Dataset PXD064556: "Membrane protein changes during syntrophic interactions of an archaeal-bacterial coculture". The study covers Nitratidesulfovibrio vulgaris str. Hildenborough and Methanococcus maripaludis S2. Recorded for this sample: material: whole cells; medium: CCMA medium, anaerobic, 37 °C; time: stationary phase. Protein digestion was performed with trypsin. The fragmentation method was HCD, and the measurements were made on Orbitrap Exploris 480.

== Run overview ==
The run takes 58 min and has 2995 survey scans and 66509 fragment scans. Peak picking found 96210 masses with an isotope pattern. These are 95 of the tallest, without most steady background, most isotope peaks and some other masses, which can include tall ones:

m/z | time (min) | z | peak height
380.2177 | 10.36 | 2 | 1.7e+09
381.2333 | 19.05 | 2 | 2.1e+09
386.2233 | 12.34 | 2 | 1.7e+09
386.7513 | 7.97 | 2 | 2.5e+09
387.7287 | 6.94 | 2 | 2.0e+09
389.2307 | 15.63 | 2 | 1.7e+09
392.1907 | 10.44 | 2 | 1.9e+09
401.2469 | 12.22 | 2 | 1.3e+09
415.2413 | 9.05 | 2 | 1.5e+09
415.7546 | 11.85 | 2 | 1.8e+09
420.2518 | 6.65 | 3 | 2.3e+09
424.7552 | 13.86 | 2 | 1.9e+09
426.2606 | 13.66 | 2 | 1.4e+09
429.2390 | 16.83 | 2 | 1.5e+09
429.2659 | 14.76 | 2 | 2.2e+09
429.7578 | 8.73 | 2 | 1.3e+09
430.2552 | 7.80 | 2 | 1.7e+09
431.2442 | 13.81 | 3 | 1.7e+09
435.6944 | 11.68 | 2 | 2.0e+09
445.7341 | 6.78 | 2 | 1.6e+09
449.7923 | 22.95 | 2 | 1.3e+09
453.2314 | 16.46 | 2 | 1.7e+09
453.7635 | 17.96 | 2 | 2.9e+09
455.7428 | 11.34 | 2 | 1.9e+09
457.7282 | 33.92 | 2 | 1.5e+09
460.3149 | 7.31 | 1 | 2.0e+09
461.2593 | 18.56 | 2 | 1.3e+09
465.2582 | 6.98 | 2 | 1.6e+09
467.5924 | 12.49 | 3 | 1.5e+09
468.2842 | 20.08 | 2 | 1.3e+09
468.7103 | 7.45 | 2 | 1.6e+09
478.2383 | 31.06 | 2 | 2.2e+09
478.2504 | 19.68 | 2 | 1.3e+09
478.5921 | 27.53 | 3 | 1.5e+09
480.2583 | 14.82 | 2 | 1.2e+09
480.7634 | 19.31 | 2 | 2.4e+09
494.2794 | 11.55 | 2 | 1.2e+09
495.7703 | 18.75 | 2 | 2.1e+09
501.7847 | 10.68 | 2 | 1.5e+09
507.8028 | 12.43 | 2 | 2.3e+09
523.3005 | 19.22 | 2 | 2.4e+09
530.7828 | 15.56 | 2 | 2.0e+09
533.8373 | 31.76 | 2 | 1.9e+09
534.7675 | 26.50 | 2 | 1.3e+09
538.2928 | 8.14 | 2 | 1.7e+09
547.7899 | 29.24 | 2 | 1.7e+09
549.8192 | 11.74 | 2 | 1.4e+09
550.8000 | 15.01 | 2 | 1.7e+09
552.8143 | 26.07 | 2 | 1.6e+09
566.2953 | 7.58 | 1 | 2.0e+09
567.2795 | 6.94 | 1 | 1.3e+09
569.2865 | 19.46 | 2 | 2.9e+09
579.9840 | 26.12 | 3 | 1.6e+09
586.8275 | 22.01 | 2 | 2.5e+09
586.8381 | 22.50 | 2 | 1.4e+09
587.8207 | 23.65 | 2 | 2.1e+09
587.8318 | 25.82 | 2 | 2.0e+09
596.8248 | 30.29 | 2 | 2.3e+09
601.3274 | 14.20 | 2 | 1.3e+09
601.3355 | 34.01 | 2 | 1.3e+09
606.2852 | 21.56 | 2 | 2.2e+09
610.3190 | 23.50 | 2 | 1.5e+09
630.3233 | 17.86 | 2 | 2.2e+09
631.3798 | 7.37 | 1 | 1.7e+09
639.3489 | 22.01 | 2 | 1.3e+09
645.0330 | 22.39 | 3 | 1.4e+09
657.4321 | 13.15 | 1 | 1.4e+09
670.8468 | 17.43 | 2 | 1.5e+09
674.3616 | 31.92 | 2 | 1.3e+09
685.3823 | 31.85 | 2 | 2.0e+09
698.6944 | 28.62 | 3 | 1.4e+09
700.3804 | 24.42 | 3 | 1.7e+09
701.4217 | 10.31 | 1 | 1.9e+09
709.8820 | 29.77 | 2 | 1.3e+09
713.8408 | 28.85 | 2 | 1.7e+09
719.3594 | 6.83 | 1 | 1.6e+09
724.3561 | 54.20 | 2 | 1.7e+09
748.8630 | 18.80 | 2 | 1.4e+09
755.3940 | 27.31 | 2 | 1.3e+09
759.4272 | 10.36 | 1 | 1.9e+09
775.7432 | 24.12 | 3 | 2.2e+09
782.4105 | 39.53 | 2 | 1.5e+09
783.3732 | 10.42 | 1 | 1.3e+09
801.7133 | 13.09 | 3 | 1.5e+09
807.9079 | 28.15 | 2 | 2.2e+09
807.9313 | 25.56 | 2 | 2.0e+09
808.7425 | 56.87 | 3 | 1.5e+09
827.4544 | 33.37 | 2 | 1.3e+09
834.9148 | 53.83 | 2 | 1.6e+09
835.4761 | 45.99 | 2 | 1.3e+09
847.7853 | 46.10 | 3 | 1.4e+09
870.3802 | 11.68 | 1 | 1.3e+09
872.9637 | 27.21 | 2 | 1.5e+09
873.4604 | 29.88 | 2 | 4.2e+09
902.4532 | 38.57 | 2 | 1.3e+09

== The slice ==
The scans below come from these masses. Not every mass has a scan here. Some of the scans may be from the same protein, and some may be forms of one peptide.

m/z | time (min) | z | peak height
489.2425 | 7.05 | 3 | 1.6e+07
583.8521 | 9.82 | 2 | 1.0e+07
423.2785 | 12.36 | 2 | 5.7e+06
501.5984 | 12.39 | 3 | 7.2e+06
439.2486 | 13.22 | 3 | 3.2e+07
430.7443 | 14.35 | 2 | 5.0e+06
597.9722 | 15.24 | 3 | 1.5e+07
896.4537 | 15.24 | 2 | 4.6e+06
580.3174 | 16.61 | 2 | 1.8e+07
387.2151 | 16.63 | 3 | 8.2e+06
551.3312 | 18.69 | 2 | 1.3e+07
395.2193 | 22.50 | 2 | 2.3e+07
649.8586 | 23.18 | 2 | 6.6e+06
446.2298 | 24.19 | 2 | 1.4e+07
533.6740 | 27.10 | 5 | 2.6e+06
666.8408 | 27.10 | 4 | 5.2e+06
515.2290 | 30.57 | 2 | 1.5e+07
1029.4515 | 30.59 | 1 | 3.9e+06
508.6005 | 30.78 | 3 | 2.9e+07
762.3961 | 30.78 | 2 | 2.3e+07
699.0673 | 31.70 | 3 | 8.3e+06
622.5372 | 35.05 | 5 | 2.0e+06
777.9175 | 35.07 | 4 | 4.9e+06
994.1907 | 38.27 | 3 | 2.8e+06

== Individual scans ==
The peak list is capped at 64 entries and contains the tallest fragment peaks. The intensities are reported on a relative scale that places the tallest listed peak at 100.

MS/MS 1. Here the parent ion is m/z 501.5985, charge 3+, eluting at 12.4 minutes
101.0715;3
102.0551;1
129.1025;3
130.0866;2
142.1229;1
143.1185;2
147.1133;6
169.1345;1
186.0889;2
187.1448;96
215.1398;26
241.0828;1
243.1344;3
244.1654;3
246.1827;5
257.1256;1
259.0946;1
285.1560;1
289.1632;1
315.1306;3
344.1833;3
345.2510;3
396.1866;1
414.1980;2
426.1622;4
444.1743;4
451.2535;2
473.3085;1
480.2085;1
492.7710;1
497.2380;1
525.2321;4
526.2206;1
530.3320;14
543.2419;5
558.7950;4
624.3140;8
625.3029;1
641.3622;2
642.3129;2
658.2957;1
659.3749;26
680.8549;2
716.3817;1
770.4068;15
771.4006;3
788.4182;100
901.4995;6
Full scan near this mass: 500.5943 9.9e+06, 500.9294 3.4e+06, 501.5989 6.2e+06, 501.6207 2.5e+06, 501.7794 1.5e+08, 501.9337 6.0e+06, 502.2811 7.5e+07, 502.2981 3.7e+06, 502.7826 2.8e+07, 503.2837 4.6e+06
Interpretation: AAIMADRGDLEGKR
Conf.: 90%
From: N(4)-bis(aminopropyl)spermidine synthase C-terminal domain-containing protein (MMP1657, Q6LWQ1, Methanococcus maripaludis)
Fragment ions: 558.80 = y10++; 624.31 = y11++ +M; 680.85 = y12++ +I; 716.38 = y13++ +A; 102.06 = E immonium
Further peaks fit a co-eluting peptide: TLEEGQVVK, charge 2, m/z 501.78; its peaks: 147.11 = y1+; 215.14 = b2+; 246.18 = y2+; 344.18 = b3+; 345.25 = y3+; 473.31 = y4+; 530.33 = y5+; 659.37 = y6+; 788.42 = y7+; 901.50 = y8+

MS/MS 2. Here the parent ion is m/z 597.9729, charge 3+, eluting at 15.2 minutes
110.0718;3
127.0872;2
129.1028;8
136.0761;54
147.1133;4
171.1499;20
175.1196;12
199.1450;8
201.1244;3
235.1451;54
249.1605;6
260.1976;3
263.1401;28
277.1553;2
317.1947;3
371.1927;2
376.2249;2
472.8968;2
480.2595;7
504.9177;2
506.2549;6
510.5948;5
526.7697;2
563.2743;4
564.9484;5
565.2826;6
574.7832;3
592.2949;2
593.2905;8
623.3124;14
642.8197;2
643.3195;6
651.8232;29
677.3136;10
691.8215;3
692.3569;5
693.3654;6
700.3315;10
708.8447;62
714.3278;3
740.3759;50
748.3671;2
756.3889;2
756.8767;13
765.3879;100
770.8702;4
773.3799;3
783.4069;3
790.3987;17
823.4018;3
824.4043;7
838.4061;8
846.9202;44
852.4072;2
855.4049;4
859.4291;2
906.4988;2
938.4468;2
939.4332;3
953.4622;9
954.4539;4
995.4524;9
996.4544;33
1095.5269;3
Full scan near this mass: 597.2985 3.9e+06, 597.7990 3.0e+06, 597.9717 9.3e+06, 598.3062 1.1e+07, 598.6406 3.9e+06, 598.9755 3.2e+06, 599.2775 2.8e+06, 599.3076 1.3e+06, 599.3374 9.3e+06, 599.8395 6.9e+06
Interpretation: VYLNGPHRDPYYAAR
Conf.: 99%
From: Hydrogenase, putative (DVU_2400, Q729F1, Nitratidesulfovibrio vulgaris)
Fragment ions: 175.12 = y1+ +R; 317.19 = y3+ +AA; 480.26 = y4+ +Y; 643.32 = y5+ +Y; 740.38 = y6+ +P; 855.40 = y7+ +D; 506.25 = y8++ +R; 574.78 = y9++ +H; 623.31 = y10++ +P; 651.82 = y11++ +G; 708.84 = y12++ +N; 472.90 = y12+++; 765.39 = y13++ +L; 510.59 = y13+++; 846.92 = y14++ +Y; 564.95 = y14+++; 263.14 = b2+ +VY; 376.22 = b3+ +L; 526.77 = b9++; 642.82 = y11-H2O++; 700.33 = y12-NH3++; 756.39 = y13-H2O++; 756.88 = y13-NH3++; 838.41 = y14-NH3++; 235.15 = a2+; 592.29 = prec-NH3+++; 249.16 = internal YL-CO; 277.16 = internal YL; 110.07 = H immonium; 136.08 = Y immonium; 565.28 = y14+++ M+1
Further peaks fit a co-eluting peptide: VVGDMVTTSER, charge 2, m/z 597.30; its peaks: 199.15 = b2+; 371.19 = b4+; 593.29 = y5+; 692.36 = y6+; 823.40 = y7+; 995.45 = y9+

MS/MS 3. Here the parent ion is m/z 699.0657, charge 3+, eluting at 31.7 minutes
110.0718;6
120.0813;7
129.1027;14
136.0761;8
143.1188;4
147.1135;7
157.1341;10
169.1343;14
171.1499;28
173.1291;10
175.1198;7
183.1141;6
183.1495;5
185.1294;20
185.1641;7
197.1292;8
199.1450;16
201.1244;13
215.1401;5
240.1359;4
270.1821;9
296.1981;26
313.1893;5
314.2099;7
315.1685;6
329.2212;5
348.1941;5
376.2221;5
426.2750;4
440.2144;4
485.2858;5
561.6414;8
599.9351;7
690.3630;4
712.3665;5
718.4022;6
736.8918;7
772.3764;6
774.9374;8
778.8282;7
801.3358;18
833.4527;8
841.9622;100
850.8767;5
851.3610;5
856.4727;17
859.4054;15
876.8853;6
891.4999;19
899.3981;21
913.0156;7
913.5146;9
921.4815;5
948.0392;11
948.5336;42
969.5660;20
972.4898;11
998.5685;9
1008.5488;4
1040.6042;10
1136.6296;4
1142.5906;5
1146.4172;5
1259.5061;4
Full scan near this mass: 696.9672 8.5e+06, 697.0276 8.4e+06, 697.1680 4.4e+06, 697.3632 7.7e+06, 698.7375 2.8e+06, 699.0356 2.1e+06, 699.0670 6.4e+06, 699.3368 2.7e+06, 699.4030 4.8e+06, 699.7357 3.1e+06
Interpretation: VTIVPINEEERASIINGLK
Conf.: 80%
Not ruled out: VTIVPINEEERASILNGLK 5%
I/L variants: identical fragment masses.
From: DZANK-type domain-containing protein (MMP1261, Q6LXT6, Methanococcus maripaludis)
Fragment ions, assuming the first: 147.11 = y1+ +K; 329.22 = y6++; 736.89 = y13++; 841.96 = y15++ +PI; 891.50 = y16++ +V; 948.04 = y17++ +I; 998.57 = y18++ +T; 201.12 = b2+ +VT; 314.21 = b3+ +I; 129.10 = y1-H2O+; 833.45 = y15-NH3++; 183.11 = b2-H2O+; 296.20 = b3-H2O+; 173.13 = a2+

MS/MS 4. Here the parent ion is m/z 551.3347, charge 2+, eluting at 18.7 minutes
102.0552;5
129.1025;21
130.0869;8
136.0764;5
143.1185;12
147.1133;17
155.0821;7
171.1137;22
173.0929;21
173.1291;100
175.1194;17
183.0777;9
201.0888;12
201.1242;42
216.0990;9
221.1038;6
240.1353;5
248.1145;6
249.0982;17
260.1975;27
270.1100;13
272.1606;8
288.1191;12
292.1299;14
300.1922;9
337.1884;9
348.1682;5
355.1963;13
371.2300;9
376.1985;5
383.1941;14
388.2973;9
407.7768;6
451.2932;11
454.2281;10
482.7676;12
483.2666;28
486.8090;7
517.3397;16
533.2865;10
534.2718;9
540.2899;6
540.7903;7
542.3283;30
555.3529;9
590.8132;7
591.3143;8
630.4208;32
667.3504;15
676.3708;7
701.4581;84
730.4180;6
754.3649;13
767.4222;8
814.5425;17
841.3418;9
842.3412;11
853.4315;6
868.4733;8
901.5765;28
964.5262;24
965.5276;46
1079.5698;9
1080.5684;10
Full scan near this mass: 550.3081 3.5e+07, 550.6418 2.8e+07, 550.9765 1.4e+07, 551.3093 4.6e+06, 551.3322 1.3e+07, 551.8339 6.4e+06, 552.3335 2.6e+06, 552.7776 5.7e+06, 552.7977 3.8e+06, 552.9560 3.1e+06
Interpretation: EASIALEKLK
Conf.: 99%
From: DZANK-type domain-containing protein (MMP1261, Q6LXT6, Methanococcus maripaludis)
Fragment ions: 147.11 = y1+ +K; 260.20 = y2+ +L; 388.30 = y3+ +K; 517.34 = y4+ +E; 630.42 = y5+ +L; 701.46 = y6+ +A; 814.54 = y7+ +I; 407.78 = y7++; 901.58 = y8+ +S; 451.29 = y8++; 486.81 = y9++ +A; 201.09 = b2+ +EA; 288.12 = b3+ +S; 129.10 = y1-H2O+; 130.09 = y1-NH3+; 183.08 = b2-H2O+; 270.11 = b3-H2O+; 383.19 = b4-H2O+; 454.23 = b5-H2O+; 102.06 = a1+; 173.09 = a2+; 542.33 = prec-H2O++; 272.16 = internal ASI
Further peaks fit a co-eluting peptide: SIVAVTNPTVNSYKR, charge 3, m/z 550.31; its peaks: 175.12 = y1+; 201.12 = b2+; 300.19 = b3+; 371.23 = b4+; 667.35 = y5+; 964.53 = y8+

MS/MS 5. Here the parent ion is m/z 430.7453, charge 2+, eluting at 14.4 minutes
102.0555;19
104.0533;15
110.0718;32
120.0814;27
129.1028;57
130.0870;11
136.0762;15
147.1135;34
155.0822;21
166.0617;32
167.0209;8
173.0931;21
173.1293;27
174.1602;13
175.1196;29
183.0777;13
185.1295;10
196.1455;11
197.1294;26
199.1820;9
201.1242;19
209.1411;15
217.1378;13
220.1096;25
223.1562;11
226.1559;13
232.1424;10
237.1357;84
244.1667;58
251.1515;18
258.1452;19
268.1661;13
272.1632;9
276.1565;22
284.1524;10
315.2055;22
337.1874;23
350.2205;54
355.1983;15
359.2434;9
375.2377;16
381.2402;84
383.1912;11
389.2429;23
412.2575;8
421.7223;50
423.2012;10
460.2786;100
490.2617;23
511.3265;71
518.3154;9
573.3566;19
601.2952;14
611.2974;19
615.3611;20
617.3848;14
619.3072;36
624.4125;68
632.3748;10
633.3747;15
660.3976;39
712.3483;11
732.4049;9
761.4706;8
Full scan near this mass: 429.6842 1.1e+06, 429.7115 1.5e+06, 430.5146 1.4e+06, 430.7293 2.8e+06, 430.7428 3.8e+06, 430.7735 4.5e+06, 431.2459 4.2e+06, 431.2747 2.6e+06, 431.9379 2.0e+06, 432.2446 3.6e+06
Against scan 4, this peptide measures about 241.18 Da lighter. The peaks in common include scan 4's y1+. Moved by the same mass: scan 4's y4+ to 276.16 (y2+ here), y5+ to 389.24 (y3+ here), y6+ to 460.28 (y4+ here), y7+ to 573.36 (y5+ here), y8+ to 660.40 (y6+ here).
Interpretation: EASIALEK
Conf.: 90%
From: DZANK-type domain-containing protein (MMP1261, Q6LXT6, Methanococcus maripaludis)
Fragment ions: 147.11 = y1+ +K; 276.16 = y2+ +E; 389.24 = y3+ +L; 460.28 = y4+ +A; 573.36 = y5+ +I; 660.40 = y6+ +S; 129.10 = y1-H2O+; 130.09 = y1-NH3+; 258.15 = y2-H2O+; 183.08 = b2-H2O+; 383.19 = b4-H2O+; 102.06 = a1+; 173.09 = a2+; 272.16 = internal ASI
Further peaks fit a co-eluting peptide: VHLPVAPK, charge 2, m/z 430.77; its peaks: 237.14 = b2+; 244.17 = y2+; 315.21 = y3+; 350.22 = b3+; 511.33 = y5+; 624.41 = y6+; 761.47 = y7+

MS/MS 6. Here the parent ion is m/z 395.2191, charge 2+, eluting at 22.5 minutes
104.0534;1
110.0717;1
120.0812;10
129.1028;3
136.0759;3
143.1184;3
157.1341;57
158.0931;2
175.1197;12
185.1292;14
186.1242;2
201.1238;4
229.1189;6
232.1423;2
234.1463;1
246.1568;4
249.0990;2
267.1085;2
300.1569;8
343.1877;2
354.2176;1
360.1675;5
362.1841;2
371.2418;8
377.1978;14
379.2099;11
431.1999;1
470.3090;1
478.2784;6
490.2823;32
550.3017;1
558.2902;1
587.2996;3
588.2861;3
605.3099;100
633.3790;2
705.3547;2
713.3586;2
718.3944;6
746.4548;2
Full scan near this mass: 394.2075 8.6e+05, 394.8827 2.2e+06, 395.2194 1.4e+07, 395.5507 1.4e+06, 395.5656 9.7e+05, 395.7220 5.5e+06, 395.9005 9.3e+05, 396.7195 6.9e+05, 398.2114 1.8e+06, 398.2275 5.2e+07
Interpretation: ALDLMAR
Conf.: 99%
From: Hydrogenase, putative (DVU_2400, Q729F1, Nitratidesulfovibrio vulgaris)
Fragment ions: 175.12 = y1+ +R; 246.16 = y2+ +A; 377.20 = y3+ +M; 490.28 = y4+ +L; 605.31 = y5+ +D; 718.39 = y6+ +L; 185.13 = b2+ +AL; 300.16 = b3+ +D; 158.09 = y1-NH3+; 360.17 = y3-NH3+; 587.30 = y5-H2O+; 588.29 = y5-NH3+; 157.13 = a2+; 201.12 = internal LD-CO; 229.12 = internal LD; 431.20 = internal DLMA; 104.05 = M immonium
Further peaks fit a co-eluting peptide: GIEHLYVPVR, charge 3, m/z 394.89; its peaks: 371.24 = y3+; 470.31 = y4+; 550.30 = b5+; 633.38 = y5+; 746.45 = y6+

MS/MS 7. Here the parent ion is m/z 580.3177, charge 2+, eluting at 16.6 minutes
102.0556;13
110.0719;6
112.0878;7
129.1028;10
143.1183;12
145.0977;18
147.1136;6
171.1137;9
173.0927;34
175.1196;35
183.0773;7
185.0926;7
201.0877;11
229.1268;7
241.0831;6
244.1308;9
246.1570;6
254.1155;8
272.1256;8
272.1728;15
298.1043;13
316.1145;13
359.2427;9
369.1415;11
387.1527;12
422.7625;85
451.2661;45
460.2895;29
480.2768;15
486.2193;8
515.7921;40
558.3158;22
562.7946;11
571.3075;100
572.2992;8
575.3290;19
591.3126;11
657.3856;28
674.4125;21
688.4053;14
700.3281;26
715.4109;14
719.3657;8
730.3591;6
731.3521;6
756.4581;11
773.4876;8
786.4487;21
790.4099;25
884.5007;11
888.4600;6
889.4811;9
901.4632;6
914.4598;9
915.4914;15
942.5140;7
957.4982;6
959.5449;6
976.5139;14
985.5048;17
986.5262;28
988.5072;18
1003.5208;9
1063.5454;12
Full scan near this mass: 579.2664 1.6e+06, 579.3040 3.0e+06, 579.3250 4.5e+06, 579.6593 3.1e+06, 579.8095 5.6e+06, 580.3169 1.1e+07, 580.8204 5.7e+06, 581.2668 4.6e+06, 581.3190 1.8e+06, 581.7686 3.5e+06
Interpretation: EADAVVFRPR
Conf.: 99%
From: Hydrogenase, putative (DVU_2400, Q729F1, Nitratidesulfovibrio vulgaris)
Fragment ions: 175.12 = y1+ +R; 272.17 = y2+ +P; 674.41 = y5+ +VFR; 773.49 = y6+ +V; 422.76 = y7++ +A; 959.54 = y8+ +D; 480.28 = y8++; 515.79 = y9++ +A; 201.09 = b2+ +EA; 316.11 = b3+ +D; 387.15 = b4+ +A; 486.22 = b5+ +V; 888.46 = b8+ +VFR; 985.50 = b9+ +P; 558.32 = y4-NH3+; 657.39 = y5-NH3+; 756.46 = y6-NH3+; 942.51 = y8-NH3+; 183.08 = b2-H2O+; 298.10 = b3-H2O+; 369.14 = b4-H2O+; 102.06 = a1+; 173.09 = a2+; 571.31 = prec-H2O++; 143.12 = internal AV-CO; 171.11 = internal AV; 112.09 = R-NH3 immonium
Further peaks fit a co-eluting peptide: TAAEANEIIAR, charge 2, m/z 579.81; its peaks: 244.13 = b3+; 246.16 = y2+; 359.24 = y3+; 715.41 = y6+; 786.45 = y7+; 915.49 = y8+; 986.53 = y9+

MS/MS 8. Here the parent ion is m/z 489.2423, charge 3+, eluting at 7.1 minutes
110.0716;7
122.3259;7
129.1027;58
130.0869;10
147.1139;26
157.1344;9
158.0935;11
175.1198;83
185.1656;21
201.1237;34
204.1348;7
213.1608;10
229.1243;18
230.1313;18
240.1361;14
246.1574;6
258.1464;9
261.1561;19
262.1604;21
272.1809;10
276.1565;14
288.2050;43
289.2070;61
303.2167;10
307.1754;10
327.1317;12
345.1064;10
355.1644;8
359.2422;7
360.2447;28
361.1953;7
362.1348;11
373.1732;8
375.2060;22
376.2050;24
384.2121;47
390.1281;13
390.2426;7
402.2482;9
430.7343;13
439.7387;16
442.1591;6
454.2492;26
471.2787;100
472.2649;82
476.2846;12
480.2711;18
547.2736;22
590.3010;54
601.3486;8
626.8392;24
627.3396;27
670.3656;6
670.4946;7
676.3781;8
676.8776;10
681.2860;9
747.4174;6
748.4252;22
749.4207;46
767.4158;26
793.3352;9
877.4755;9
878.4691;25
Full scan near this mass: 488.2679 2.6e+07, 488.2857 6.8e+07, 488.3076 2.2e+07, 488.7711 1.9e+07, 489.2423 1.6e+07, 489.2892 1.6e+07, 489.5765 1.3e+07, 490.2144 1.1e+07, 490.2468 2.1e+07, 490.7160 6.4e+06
Interpretation: EKDPNDPGHTTVR
Conf.: 99%
From: Hydrogenase, putative (DVU_2400, Q729F1, Nitratidesulfovibrio vulgaris)
Fragment ions: 175.12 = y1+ +R; 476.28 = y4+ +TTV; 307.18 = y5++ +H; 670.37 = y6+ +G; 767.42 = y7+ +P; 384.21 = y7++; 547.27 = y10++ +PND; 258.15 = b2+ +EK; 373.17 = b3+ +D; 158.09 = y1-NH3+; 230.13 = y4-NH3++; 375.21 = y7-H2O++; 240.14 = b2-H2O+; 355.16 = b3-H2O+; 681.29 = b6-H2O+; 327.13 = internal DPN; 442.16 = internal DPND; 110.07 = H immonium

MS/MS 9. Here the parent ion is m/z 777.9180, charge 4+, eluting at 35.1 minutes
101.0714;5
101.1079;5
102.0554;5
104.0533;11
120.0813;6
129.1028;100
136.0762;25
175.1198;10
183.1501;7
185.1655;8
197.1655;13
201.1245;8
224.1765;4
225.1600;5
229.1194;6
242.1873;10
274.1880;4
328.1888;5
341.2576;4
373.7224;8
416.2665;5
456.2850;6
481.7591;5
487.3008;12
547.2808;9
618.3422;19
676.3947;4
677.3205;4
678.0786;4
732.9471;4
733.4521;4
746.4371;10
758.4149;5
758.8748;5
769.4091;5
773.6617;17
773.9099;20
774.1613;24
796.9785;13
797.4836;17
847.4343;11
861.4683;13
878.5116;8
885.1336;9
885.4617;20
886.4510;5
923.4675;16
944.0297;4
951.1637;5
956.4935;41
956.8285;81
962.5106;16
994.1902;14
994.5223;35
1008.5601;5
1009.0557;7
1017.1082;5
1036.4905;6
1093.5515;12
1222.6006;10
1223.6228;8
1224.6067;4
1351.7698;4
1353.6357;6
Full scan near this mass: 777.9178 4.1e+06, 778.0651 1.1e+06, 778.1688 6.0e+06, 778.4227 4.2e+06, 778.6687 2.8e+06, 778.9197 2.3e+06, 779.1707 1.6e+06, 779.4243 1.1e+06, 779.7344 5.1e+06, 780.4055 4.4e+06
Interpretation: KIVDLTVLRPESLQYMEMTDKMAIQR
Conf.: 99%
From: DZANK-type domain-containing protein (MMP1261, Q6LXT6, Methanococcus maripaludis)
Fragment ions: 175.12 = y1+ +R; 416.27 = y3+ +IQ; 487.30 = y4+ +A; 618.34 = y5+ +M; 746.44 = y6+ +K; 373.72 = y6++; 861.47 = y7+ +D; 962.51 = y8+ +T; 481.76 = y8++; 1093.55 = y9+ +M; 547.28 = y9++; 1222.60 = y10+ +E; 1353.64 = y11+ +M; 677.32 = y11++; 847.43 = y21+++; 885.13 = y22+++ +L; 923.47 = y23+++ +D; 956.49 = y24+++ +V; 994.19 = y25+++ +I; 242.19 = b2+ +KI; 341.26 = b3+ +V; 456.29 = b4+ +D; 676.39 = b12++; 732.95 = b13++ +L; 796.98 = b14++ +Q; 878.51 = b15++ +Y; 944.03 = b16++ +M; 1008.56 = b17++ +E; 224.18 = b2-H2O+; 225.16 = b2-NH3+; 101.11 = a1+; 773.66 = prec-NH3++++; 201.12 = internal TV; 229.12 = internal DL; 328.19 = internal IVD; 101.07 = Q immonium; 102.06 = E immonium; 104.05 = M immonium; 136.08 = Y immonium; 733.45 = b13++ M+1; 773.91 = prec-NH3++++ M+1; 774.16 = prec-NH3++++ M+2; 797.48 = b14++ M+1; 885.46 = y22+++ M+1; 956.83 = y24+++ M+1; 994.52 = y25+++ M+1; 1009.06 = b17++ M+1

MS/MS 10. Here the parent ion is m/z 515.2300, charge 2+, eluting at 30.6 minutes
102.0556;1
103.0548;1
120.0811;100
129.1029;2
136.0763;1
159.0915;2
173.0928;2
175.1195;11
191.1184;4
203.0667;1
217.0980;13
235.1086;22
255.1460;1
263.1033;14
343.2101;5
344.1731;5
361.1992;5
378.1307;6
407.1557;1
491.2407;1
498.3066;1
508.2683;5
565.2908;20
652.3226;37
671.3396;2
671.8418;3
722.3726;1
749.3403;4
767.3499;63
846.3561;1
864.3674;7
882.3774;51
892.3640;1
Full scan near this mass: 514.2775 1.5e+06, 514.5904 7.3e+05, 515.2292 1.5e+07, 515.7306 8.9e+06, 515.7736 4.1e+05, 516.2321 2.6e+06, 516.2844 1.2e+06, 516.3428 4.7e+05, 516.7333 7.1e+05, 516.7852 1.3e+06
Interpretation: FDDSGFWR
Conf.: 99%
From: Hydrogenase, putative (DVU_2400, Q729F1, Nitratidesulfovibrio vulgaris)
Fragment ions: 175.12 = y1+ +R; 361.20 = y2+ +W; 508.27 = y3+ +F; 565.29 = y4+ +G; 652.32 = y5+ +S; 767.35 = y6+ +D; 882.38 = y7+ +D; 263.10 = b2+ +FD; 378.13 = b3+ +D; 344.17 = y2-NH3+; 491.24 = y3-NH3+; 749.34 = y6-H2O+; 864.37 = y7-H2O+; 235.11 = a2+; 203.07 = internal DS; 407.16 = internal DSGF; 120.08 = F immonium; 159.09 = W immonium

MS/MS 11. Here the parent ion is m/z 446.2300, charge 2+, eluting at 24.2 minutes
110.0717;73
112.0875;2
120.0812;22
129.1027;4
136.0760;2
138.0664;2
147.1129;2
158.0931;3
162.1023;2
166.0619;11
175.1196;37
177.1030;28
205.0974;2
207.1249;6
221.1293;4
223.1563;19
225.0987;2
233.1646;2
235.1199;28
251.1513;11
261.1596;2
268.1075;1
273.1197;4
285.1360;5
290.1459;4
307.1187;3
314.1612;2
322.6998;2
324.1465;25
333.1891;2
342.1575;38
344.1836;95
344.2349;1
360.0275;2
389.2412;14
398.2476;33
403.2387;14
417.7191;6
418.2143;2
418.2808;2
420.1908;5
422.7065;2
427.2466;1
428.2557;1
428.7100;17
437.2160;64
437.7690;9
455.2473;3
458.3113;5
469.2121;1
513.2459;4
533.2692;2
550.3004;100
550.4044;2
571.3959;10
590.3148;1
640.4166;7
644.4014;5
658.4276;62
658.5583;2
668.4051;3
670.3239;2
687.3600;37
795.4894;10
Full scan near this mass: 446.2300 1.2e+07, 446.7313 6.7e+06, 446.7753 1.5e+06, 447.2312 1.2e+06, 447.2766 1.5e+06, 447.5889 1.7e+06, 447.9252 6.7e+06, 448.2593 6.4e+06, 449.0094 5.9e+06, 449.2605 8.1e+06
Interpretation: GFHIFDR
Conf.: 99%
From: Hydrogenase, putative (DVU_2400, Q729F1, Nitratidesulfovibrio vulgaris)
Fragment ions: 175.12 = y1+ +R; 290.15 = y2+ +D; 437.22 = y3+ +F; 550.30 = y4+ +I; 687.36 = y5+ +H; 344.18 = y5++; 417.72 = y6++ +F; 205.10 = b2+ +GF; 342.16 = b3+ +H; 158.09 = y1-NH3+; 273.12 = y2-NH3+; 420.19 = y3-NH3+; 533.27 = y4-NH3+; 324.15 = b3-H2O+; 177.10 = a2+; 314.16 = a3+; 223.16 = internal HI-CO; 233.16 = internal IF-CO; 251.15 = internal HI; 261.16 = internal IF; 285.14 = internal FH; 513.25 = internal HIFD; 110.07 = H immonium; 112.09 = R-NH3 immonium; 120.08 = F immonium

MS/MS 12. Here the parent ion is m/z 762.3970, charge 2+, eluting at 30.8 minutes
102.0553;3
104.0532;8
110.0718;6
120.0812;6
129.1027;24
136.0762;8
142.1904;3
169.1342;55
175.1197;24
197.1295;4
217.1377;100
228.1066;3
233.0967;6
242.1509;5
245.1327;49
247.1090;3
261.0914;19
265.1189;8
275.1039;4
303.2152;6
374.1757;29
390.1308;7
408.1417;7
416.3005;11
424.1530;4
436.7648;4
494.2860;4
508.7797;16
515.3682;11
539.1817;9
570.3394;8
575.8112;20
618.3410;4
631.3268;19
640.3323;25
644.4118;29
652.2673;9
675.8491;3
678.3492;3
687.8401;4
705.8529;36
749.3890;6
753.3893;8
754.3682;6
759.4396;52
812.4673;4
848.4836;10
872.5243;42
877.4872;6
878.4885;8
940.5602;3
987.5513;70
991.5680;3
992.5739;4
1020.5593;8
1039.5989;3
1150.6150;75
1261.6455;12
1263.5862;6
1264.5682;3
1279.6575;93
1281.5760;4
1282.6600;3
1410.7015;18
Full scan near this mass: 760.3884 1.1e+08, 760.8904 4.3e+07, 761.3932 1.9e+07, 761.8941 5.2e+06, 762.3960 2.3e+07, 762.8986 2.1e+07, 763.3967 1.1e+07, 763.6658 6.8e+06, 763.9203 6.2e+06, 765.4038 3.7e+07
Interpretation: IMEYDIDEVLKR
Conf.: 99%
From: DZANK-type domain-containing protein (MMP1261, Q6LXT6, Methanococcus maripaludis)
Fragment ions: 175.12 = y1+ +R; 303.22 = y2+ +K; 416.30 = y3+ +L; 515.37 = y4+ +V; 644.41 = y5+ +E; 759.44 = y6+ +D; 872.52 = y7+ +I; 436.76 = y7++; 987.55 = y8+ +D; 1150.62 = y9+ +Y; 575.81 = y9++; 1279.66 = y10+ +E; 640.33 = y10++; 1410.70 = y11+ +M; 705.85 = y11++; 245.13 = b2+ +IM; 374.18 = b3+ +E; 652.27 = b5+ +YD; 1261.65 = y10-H2O+; 631.33 = y10-H2O++; 217.14 = a2+; 753.39 = prec-H2O++; 233.10 = internal ME-CO; 261.09 = internal ME; 390.13 = internal EYD-H2O; 408.14 = internal EYD; 424.15 = internal MEY; 539.18 = internal MEYD; 102.06 = E immonium; 104.05 = M immonium; 136.08 = Y immonium

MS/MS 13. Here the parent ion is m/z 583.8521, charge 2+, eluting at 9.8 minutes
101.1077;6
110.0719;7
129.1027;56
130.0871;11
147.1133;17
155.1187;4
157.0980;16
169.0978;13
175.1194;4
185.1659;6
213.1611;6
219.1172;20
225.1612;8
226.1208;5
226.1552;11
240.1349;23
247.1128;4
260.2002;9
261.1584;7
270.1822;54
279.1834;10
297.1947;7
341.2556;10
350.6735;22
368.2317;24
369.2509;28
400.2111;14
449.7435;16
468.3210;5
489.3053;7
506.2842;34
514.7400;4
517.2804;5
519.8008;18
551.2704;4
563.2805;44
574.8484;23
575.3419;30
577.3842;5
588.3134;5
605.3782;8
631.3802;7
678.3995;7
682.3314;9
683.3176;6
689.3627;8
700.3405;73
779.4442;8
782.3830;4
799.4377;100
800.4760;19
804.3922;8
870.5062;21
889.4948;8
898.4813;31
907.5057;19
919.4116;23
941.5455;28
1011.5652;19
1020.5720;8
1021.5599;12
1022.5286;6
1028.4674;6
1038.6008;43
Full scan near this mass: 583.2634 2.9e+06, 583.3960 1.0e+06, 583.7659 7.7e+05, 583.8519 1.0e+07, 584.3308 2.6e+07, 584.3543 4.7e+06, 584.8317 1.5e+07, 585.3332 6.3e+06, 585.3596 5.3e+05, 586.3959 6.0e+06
Interpretation: not identified
Some peaks fit a peptide that may have been co-isolated: GVLVVHGSSANK, charge 2, m/z 584.33; its peaks: 147.11 = y1+; 157.10 = b2+; 270.18 = b3+; 369.25 = b4+; 468.32 = b5+; 563.28 = y6+; 605.38 = b6+; 700.34 = y7+; 907.51 = b10+

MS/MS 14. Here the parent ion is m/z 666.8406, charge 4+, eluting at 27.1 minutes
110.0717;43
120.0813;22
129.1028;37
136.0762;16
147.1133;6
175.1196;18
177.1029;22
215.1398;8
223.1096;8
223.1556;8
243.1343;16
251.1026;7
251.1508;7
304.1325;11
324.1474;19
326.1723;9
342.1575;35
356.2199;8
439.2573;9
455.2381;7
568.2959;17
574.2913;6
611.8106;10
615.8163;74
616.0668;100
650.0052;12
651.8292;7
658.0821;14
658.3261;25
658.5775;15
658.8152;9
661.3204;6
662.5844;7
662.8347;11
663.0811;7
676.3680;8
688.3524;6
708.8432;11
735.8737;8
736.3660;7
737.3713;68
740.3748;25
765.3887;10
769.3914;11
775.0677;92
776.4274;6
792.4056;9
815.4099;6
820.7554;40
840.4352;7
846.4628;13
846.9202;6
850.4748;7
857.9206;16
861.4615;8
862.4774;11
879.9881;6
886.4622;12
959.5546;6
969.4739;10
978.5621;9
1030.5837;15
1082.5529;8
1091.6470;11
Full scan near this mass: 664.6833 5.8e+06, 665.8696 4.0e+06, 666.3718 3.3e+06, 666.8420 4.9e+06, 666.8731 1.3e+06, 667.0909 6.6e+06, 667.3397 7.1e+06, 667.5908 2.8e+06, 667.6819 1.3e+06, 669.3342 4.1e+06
Relative to scan 2, the neutral mass is about 872.44 Da heavier. Shared peaks include that scan's y1+, y6+, y11++, y12++, y13++ and y14++.
Interpretation: GFHIFDRVYLNGPHRDPYYAAR
Conf.: 99%
From: Hydrogenase, putative (DVU_2400, Q729F1, Nitratidesulfovibrio vulgaris)
Fragment ions: 175.12 = y1+ +R; 740.37 = y6+; 651.83 = y11++; 708.84 = y12++ +N; 765.39 = y13++ +L; 846.92 = y14++ +Y; 650.01 = y16+++ +RV; 688.35 = y17+++ +D; 737.37 = y18+++ +F; 775.07 = y19+++ +I; 820.76 = y20+++ +H; 615.82 = y20++++; 342.16 = b3+ +GFH; 455.24 = b4+ +I; 568.30 = b9++; 324.15 = b3-H2O+; 177.10 = a2+; 662.58 = prec-NH3++++; 223.16 = internal HI-CO; 251.15 = internal HI; 110.07 = H immonium; 120.08 = F immonium; 136.08 = Y immonium; 616.07 = y20++++ M+1; 662.83 = prec-NH3++++ M+1; 663.08 = prec-NH3++++ M+2

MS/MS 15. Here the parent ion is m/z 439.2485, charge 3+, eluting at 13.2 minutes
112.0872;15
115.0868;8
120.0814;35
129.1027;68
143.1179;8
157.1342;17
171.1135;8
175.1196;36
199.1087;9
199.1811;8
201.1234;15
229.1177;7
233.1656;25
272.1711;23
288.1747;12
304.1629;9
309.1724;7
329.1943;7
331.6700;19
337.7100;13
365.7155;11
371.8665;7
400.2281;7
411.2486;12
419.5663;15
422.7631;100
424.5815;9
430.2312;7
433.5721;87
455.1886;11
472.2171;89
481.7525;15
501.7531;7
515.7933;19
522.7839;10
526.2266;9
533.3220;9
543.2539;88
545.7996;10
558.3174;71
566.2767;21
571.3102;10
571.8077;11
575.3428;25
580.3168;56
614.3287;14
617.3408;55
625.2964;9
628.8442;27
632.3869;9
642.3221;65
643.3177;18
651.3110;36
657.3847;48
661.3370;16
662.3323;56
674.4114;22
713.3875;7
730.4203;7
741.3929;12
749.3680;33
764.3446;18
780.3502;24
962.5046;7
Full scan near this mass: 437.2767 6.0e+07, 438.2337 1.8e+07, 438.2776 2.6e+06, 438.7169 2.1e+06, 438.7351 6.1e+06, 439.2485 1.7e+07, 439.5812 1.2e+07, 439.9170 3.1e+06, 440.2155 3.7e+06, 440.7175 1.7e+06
Against scan 7, this peptide measures about 156.10 Da heavier. The peaks in common include scan 7's y1+, y2+, y5+, y7++ and y9++. Shifted by that mass: that scan's b3+ to 472.22 (b4+ here), b4+ to 543.25 (b5+ here), b5+ to 642.32 (b6+ here).
Interpretation: READAVVFRPR
Conf.: 99%
From: Hydrogenase, putative (DVU_2400, Q729F1, Nitratidesulfovibrio vulgaris)
Fragment ions: 175.12 = y1+ +R; 272.17 = y2+ +P; 575.34 = y4+ +FR; 288.17 = y4++; 674.41 = y5+ +V; 337.71 = y5++; 422.76 = y7++ +AV; 515.79 = y9++ +AD; 580.32 = y10++ +E; 472.22 = b4+; 543.25 = b5+ +A; 642.32 = b6+ +V; 741.39 = b7+ +V; 522.78 = b9++ +FR; 571.31 = b10++ +P; 411.25 = y3-NH3+; 558.32 = y4-NH3+; 657.38 = y5-NH3+; 571.81 = y10-NH3++; 455.19 = b4-NH3+; 526.23 = b5-NH3+; 625.30 = b6-NH3+; 329.19 = a3+; 614.33 = a6+; 433.57 = prec-NH3+++; 143.12 = internal AV-CO; 171.11 = internal AV; 112.09 = R-NH3 immonium; 120.08 = F immonium

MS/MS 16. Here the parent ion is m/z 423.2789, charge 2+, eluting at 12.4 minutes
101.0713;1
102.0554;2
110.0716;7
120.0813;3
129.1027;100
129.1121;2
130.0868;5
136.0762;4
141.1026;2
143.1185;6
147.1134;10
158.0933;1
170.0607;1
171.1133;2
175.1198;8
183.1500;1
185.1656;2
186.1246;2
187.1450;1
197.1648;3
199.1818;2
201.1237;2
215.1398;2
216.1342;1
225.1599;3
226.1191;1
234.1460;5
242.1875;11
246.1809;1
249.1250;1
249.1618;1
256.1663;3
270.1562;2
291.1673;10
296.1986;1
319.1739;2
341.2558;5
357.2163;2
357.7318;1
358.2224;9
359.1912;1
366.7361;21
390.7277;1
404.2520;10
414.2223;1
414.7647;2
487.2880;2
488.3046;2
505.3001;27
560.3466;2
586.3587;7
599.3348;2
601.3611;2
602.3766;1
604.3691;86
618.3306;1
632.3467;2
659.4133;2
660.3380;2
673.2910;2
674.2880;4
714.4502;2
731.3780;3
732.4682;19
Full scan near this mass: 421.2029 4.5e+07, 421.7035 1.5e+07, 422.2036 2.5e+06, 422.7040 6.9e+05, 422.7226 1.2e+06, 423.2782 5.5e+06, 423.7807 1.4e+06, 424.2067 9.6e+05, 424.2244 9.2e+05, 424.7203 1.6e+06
Interpretation: LKVTLGSK
Conf.: 99%
From: DZANK-type domain-containing protein (MMP1261, Q6LXT6, Methanococcus maripaludis)
Fragment ions: 147.11 = y1+ +K; 234.15 = y2+ +S; 291.17 = y3+ +G; 404.25 = y4+ +L; 505.30 = y5+ +T; 604.37 = y6+ +V; 732.47 = y7+ +K; 366.74 = y7++; 242.19 = b2+ +LK; 341.26 = b3+ +V; 129.10 = y1-H2O+; 130.09 = y1-NH3+; 216.13 = y2-H2O+; 487.29 = y5-H2O+; 586.36 = y6-H2O+; 714.45 = y7-H2O+; 357.73 = y7-H2O++; 358.22 = y7-NH3++; 225.16 = b2-NH3+; 414.76 = prec-NH3++; 143.12 = internal LG-CO; 171.11 = internal LG; 187.15 = internal TL-CO; 201.12 = internal VT; 215.14 = internal TL; 359.19 = internal TLGS

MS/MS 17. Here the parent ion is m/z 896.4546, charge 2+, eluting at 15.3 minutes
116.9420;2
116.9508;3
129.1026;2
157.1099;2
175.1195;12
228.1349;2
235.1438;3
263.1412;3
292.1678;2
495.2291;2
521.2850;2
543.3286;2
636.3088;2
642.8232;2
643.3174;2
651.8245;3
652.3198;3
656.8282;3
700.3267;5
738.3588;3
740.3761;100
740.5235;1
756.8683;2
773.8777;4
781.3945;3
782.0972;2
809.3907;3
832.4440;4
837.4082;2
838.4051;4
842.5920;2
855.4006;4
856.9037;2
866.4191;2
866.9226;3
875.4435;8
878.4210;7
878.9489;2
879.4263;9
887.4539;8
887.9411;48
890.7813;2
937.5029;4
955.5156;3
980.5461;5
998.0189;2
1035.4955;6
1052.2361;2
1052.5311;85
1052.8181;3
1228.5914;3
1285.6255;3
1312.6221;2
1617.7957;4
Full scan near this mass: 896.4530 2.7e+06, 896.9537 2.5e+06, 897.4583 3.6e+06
Same neutral mass as scan 2, in a different charge state and at about the same time. The peaks in common include scan 2's b2+, y1+, y5+, y6+, y7+ and y11++.
Interpretation: VYLNGPHRDPYYAAR
Conf.: 99%
From: Hydrogenase, putative (DVU_2400, Q729F1, Nitratidesulfovibrio vulgaris)
Fragment ions: 175.12 = y1+ +R; 643.32 = y5+; 740.38 = y6+ +P; 855.40 = y7+ +D; 651.82 = y11++; 263.14 = b2+ +VY; 781.39 = b7+; 937.50 = b8+ +R; 1052.53 = b9+ +D; 656.83 = b11++ +PY; 738.36 = b12++ +Y; 773.88 = b13++ +A; 1617.80 = b14+ +A; 809.39 = b14++; 157.11 = y1-H2O+; 1228.59 = y10-NH3+; 1285.63 = y11-NH3+; 642.82 = y11-H2O++; 700.33 = y12-NH3++; 756.87 = y13-NH3++; 838.41 = y14-NH3++; 1035.50 = b9-NH3+; 235.14 = a2+; 887.45 = prec-H2O++; 887.94 = prec-NH3++; 228.13 = internal LN; 495.23 = internal PYYA

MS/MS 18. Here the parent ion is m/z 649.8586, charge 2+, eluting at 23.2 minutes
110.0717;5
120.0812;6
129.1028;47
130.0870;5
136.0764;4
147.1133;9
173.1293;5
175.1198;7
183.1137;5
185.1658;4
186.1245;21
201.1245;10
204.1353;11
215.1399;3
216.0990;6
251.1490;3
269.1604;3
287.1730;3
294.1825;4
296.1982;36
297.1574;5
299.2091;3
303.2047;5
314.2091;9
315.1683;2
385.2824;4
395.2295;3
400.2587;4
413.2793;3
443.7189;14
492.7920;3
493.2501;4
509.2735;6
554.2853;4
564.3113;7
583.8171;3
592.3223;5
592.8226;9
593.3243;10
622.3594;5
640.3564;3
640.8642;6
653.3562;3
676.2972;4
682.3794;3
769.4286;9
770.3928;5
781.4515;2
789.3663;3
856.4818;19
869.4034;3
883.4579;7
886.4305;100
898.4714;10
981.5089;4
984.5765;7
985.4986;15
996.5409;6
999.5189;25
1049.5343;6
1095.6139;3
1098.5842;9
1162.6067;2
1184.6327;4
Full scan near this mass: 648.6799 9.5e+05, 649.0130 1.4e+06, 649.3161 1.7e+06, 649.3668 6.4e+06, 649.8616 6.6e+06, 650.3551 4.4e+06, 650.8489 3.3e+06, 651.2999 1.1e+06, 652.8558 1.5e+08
Interpretation: VTIVPINEEER
Conf.: 99%
From: DZANK-type domain-containing protein (MMP1261, Q6LXT6, Methanococcus maripaludis)
Fragment ions: 175.12 = y1+ +R; 676.30 = y5+; 886.43 = y7+ +PI; 443.72 = y7++; 985.50 = y8+ +V; 493.25 = y8++; 1098.58 = y9+ +I; 201.12 = b2+ +VT; 314.21 = b3+ +I; 413.28 = b4+ +V; 869.40 = y7-NH3+; 183.11 = b2-H2O+; 296.20 = b3-H2O+; 173.13 = a2+; 385.28 = a4+; 215.14 = internal TI

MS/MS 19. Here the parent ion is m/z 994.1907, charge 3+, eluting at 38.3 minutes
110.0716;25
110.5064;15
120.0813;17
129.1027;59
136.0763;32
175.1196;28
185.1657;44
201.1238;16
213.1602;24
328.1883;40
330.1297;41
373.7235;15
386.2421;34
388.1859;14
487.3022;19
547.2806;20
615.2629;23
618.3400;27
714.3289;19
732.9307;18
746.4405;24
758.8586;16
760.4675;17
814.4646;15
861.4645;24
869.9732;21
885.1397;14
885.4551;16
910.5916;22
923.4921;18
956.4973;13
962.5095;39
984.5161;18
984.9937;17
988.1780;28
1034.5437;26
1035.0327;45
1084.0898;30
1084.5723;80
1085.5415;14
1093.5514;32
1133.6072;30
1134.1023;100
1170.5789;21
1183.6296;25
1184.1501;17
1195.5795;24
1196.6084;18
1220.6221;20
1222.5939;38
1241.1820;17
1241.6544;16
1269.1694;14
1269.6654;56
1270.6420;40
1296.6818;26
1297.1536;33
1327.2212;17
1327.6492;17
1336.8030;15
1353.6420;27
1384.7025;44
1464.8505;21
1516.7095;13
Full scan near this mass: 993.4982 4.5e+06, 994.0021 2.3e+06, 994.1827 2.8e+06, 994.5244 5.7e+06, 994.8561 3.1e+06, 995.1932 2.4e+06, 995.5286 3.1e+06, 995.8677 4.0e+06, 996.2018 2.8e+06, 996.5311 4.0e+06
Compared with scan 9, the neutral mass is about 128.09 Da lighter. Shared peaks include scan 9's y6++, y7+, y8+, y9+, y9++, y10+, y11+ and y24+++. Shifted by that mass, divided by the ion's charge: scan 9's b3+ to 213.16 (b2+ here), b4+ to 328.19 (b3+ here), b14++ to 732.93 (b13++ here), b15++ to 814.46 (b14++ here).
Interpretation: IVDLTVLRPESLQYMEMTDKMAIQR
Conf.: 99%
From: DZANK-type domain-containing protein (MMP1261, Q6LXT6, Methanococcus maripaludis)
Fragment ions: 175.12 = y1+ +R; 487.30 = y4+ +AIQ; 618.34 = y5+ +M; 746.44 = y6+ +K; 373.72 = y6++; 861.46 = y7+ +D; 962.51 = y8+ +T; 1093.55 = y9+ +M; 547.28 = y9++; 1222.59 = y10+ +E; 1353.64 = y11+ +M; 1516.71 = y12+ +Y; 758.86 = y12++; 1170.58 = y19++; 1270.64 = y21++ +TV; 1384.70 = y23++ +DL; 956.50 = y24+++ +V; 213.16 = b2+ +IV; 328.19 = b3+ +D; 910.59 = b8+; 1336.80 = b12+; 1464.85 = b13+ +Q; 732.93 = b13++; 814.46 = b14++ +Y; 185.17 = a2+; 988.18 = prec-H2O+++; 136.08 = Y immonium

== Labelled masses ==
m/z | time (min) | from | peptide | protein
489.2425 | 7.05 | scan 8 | EKDPNDPGHTTVR | Hydrogenase, putative (Q729F1)
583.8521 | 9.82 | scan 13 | not assigned | -
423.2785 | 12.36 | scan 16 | LKVTLGSK | DZANK-type domain-containing protein (Q6LXT6)
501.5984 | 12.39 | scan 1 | AAIMADRGDLEGKR | N(4)-bis(aminopropyl)spermidine synthase C-terminal domain-containing protein (Q6LWQ1)
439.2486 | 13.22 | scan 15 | READAVVFRPR | Hydrogenase, putative (Q729F1)
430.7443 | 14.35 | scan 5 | EASIALEK | DZANK-type domain-containing protein (Q6LXT6)
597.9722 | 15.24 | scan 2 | VYLNGPHRDPYYAAR | Hydrogenase, putative (Q729F1)
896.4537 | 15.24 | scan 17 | VYLNGPHRDPYYAAR | Hydrogenase, putative (Q729F1)
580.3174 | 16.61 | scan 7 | EADAVVFRPR | Hydrogenase, putative (Q729F1)
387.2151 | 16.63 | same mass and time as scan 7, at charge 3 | EADAVVFRPR | Hydrogenase, putative (Q729F1)
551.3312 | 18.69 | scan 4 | EASIALEKLK | DZANK-type domain-containing protein (Q6LXT6)
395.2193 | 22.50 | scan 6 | ALDLMAR | Hydrogenase, putative (Q729F1)
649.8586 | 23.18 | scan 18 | VTIVPINEEER | DZANK-type domain-containing protein (Q6LXT6)
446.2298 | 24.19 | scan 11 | GFHIFDR | Hydrogenase, putative (Q729F1)
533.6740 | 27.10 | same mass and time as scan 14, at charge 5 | GFHIFDRVYLNGPHRDPYYAAR | Hydrogenase, putative (Q729F1)
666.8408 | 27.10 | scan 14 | GFHIFDRVYLNGPHRDPYYAAR | Hydrogenase, putative (Q729F1)
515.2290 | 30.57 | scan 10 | FDDSGFWR | Hydrogenase, putative (Q729F1)
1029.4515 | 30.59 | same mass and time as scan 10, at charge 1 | FDDSGFWR | Hydrogenase, putative (Q729F1)
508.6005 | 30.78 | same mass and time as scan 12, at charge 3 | IMEYDIDEVLKR | DZANK-type domain-containing protein (Q6LXT6)
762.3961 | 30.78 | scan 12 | IMEYDIDEVLKR | DZANK-type domain-containing protein (Q6LXT6)
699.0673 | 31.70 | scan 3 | VTIVPINEEERASIINGLK (I or L uncertain) | DZANK-type domain-containing protein (Q6LXT6)
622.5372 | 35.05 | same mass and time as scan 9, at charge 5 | KIVDLTVLRPESLQYMEMTDKMAIQR | DZANK-type domain-containing protein (Q6LXT6)
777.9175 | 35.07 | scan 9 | KIVDLTVLRPESLQYMEMTDKMAIQR | DZANK-type domain-containing protein (Q6LXT6)
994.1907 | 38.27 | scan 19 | IVDLTVLRPESLQYMEMTDKMAIQR | DZANK-type domain-containing protein (Q6LXT6)

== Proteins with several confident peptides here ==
- Scans 2, 6, 7, 8, 10, 11, 14, 15 and 17: 8 peptides of Hydrogenase, putative (DVU_2400, Q729F1, Nitratidesulfovibrio vulgaris). These scans cover residues 16-22, 31-41, 73-85, 107-128 and 232-239 of its 360 residues.
- Scans 3, 4, 5, 9, 12, 16, 18 and 19: 8 peptides of DZANK-type domain-containing protein (MMP1261, Q6LXT6, Methanococcus maripaludis). These scans cover residues 2-20, 33-58 and 66-93 of its 190 residues.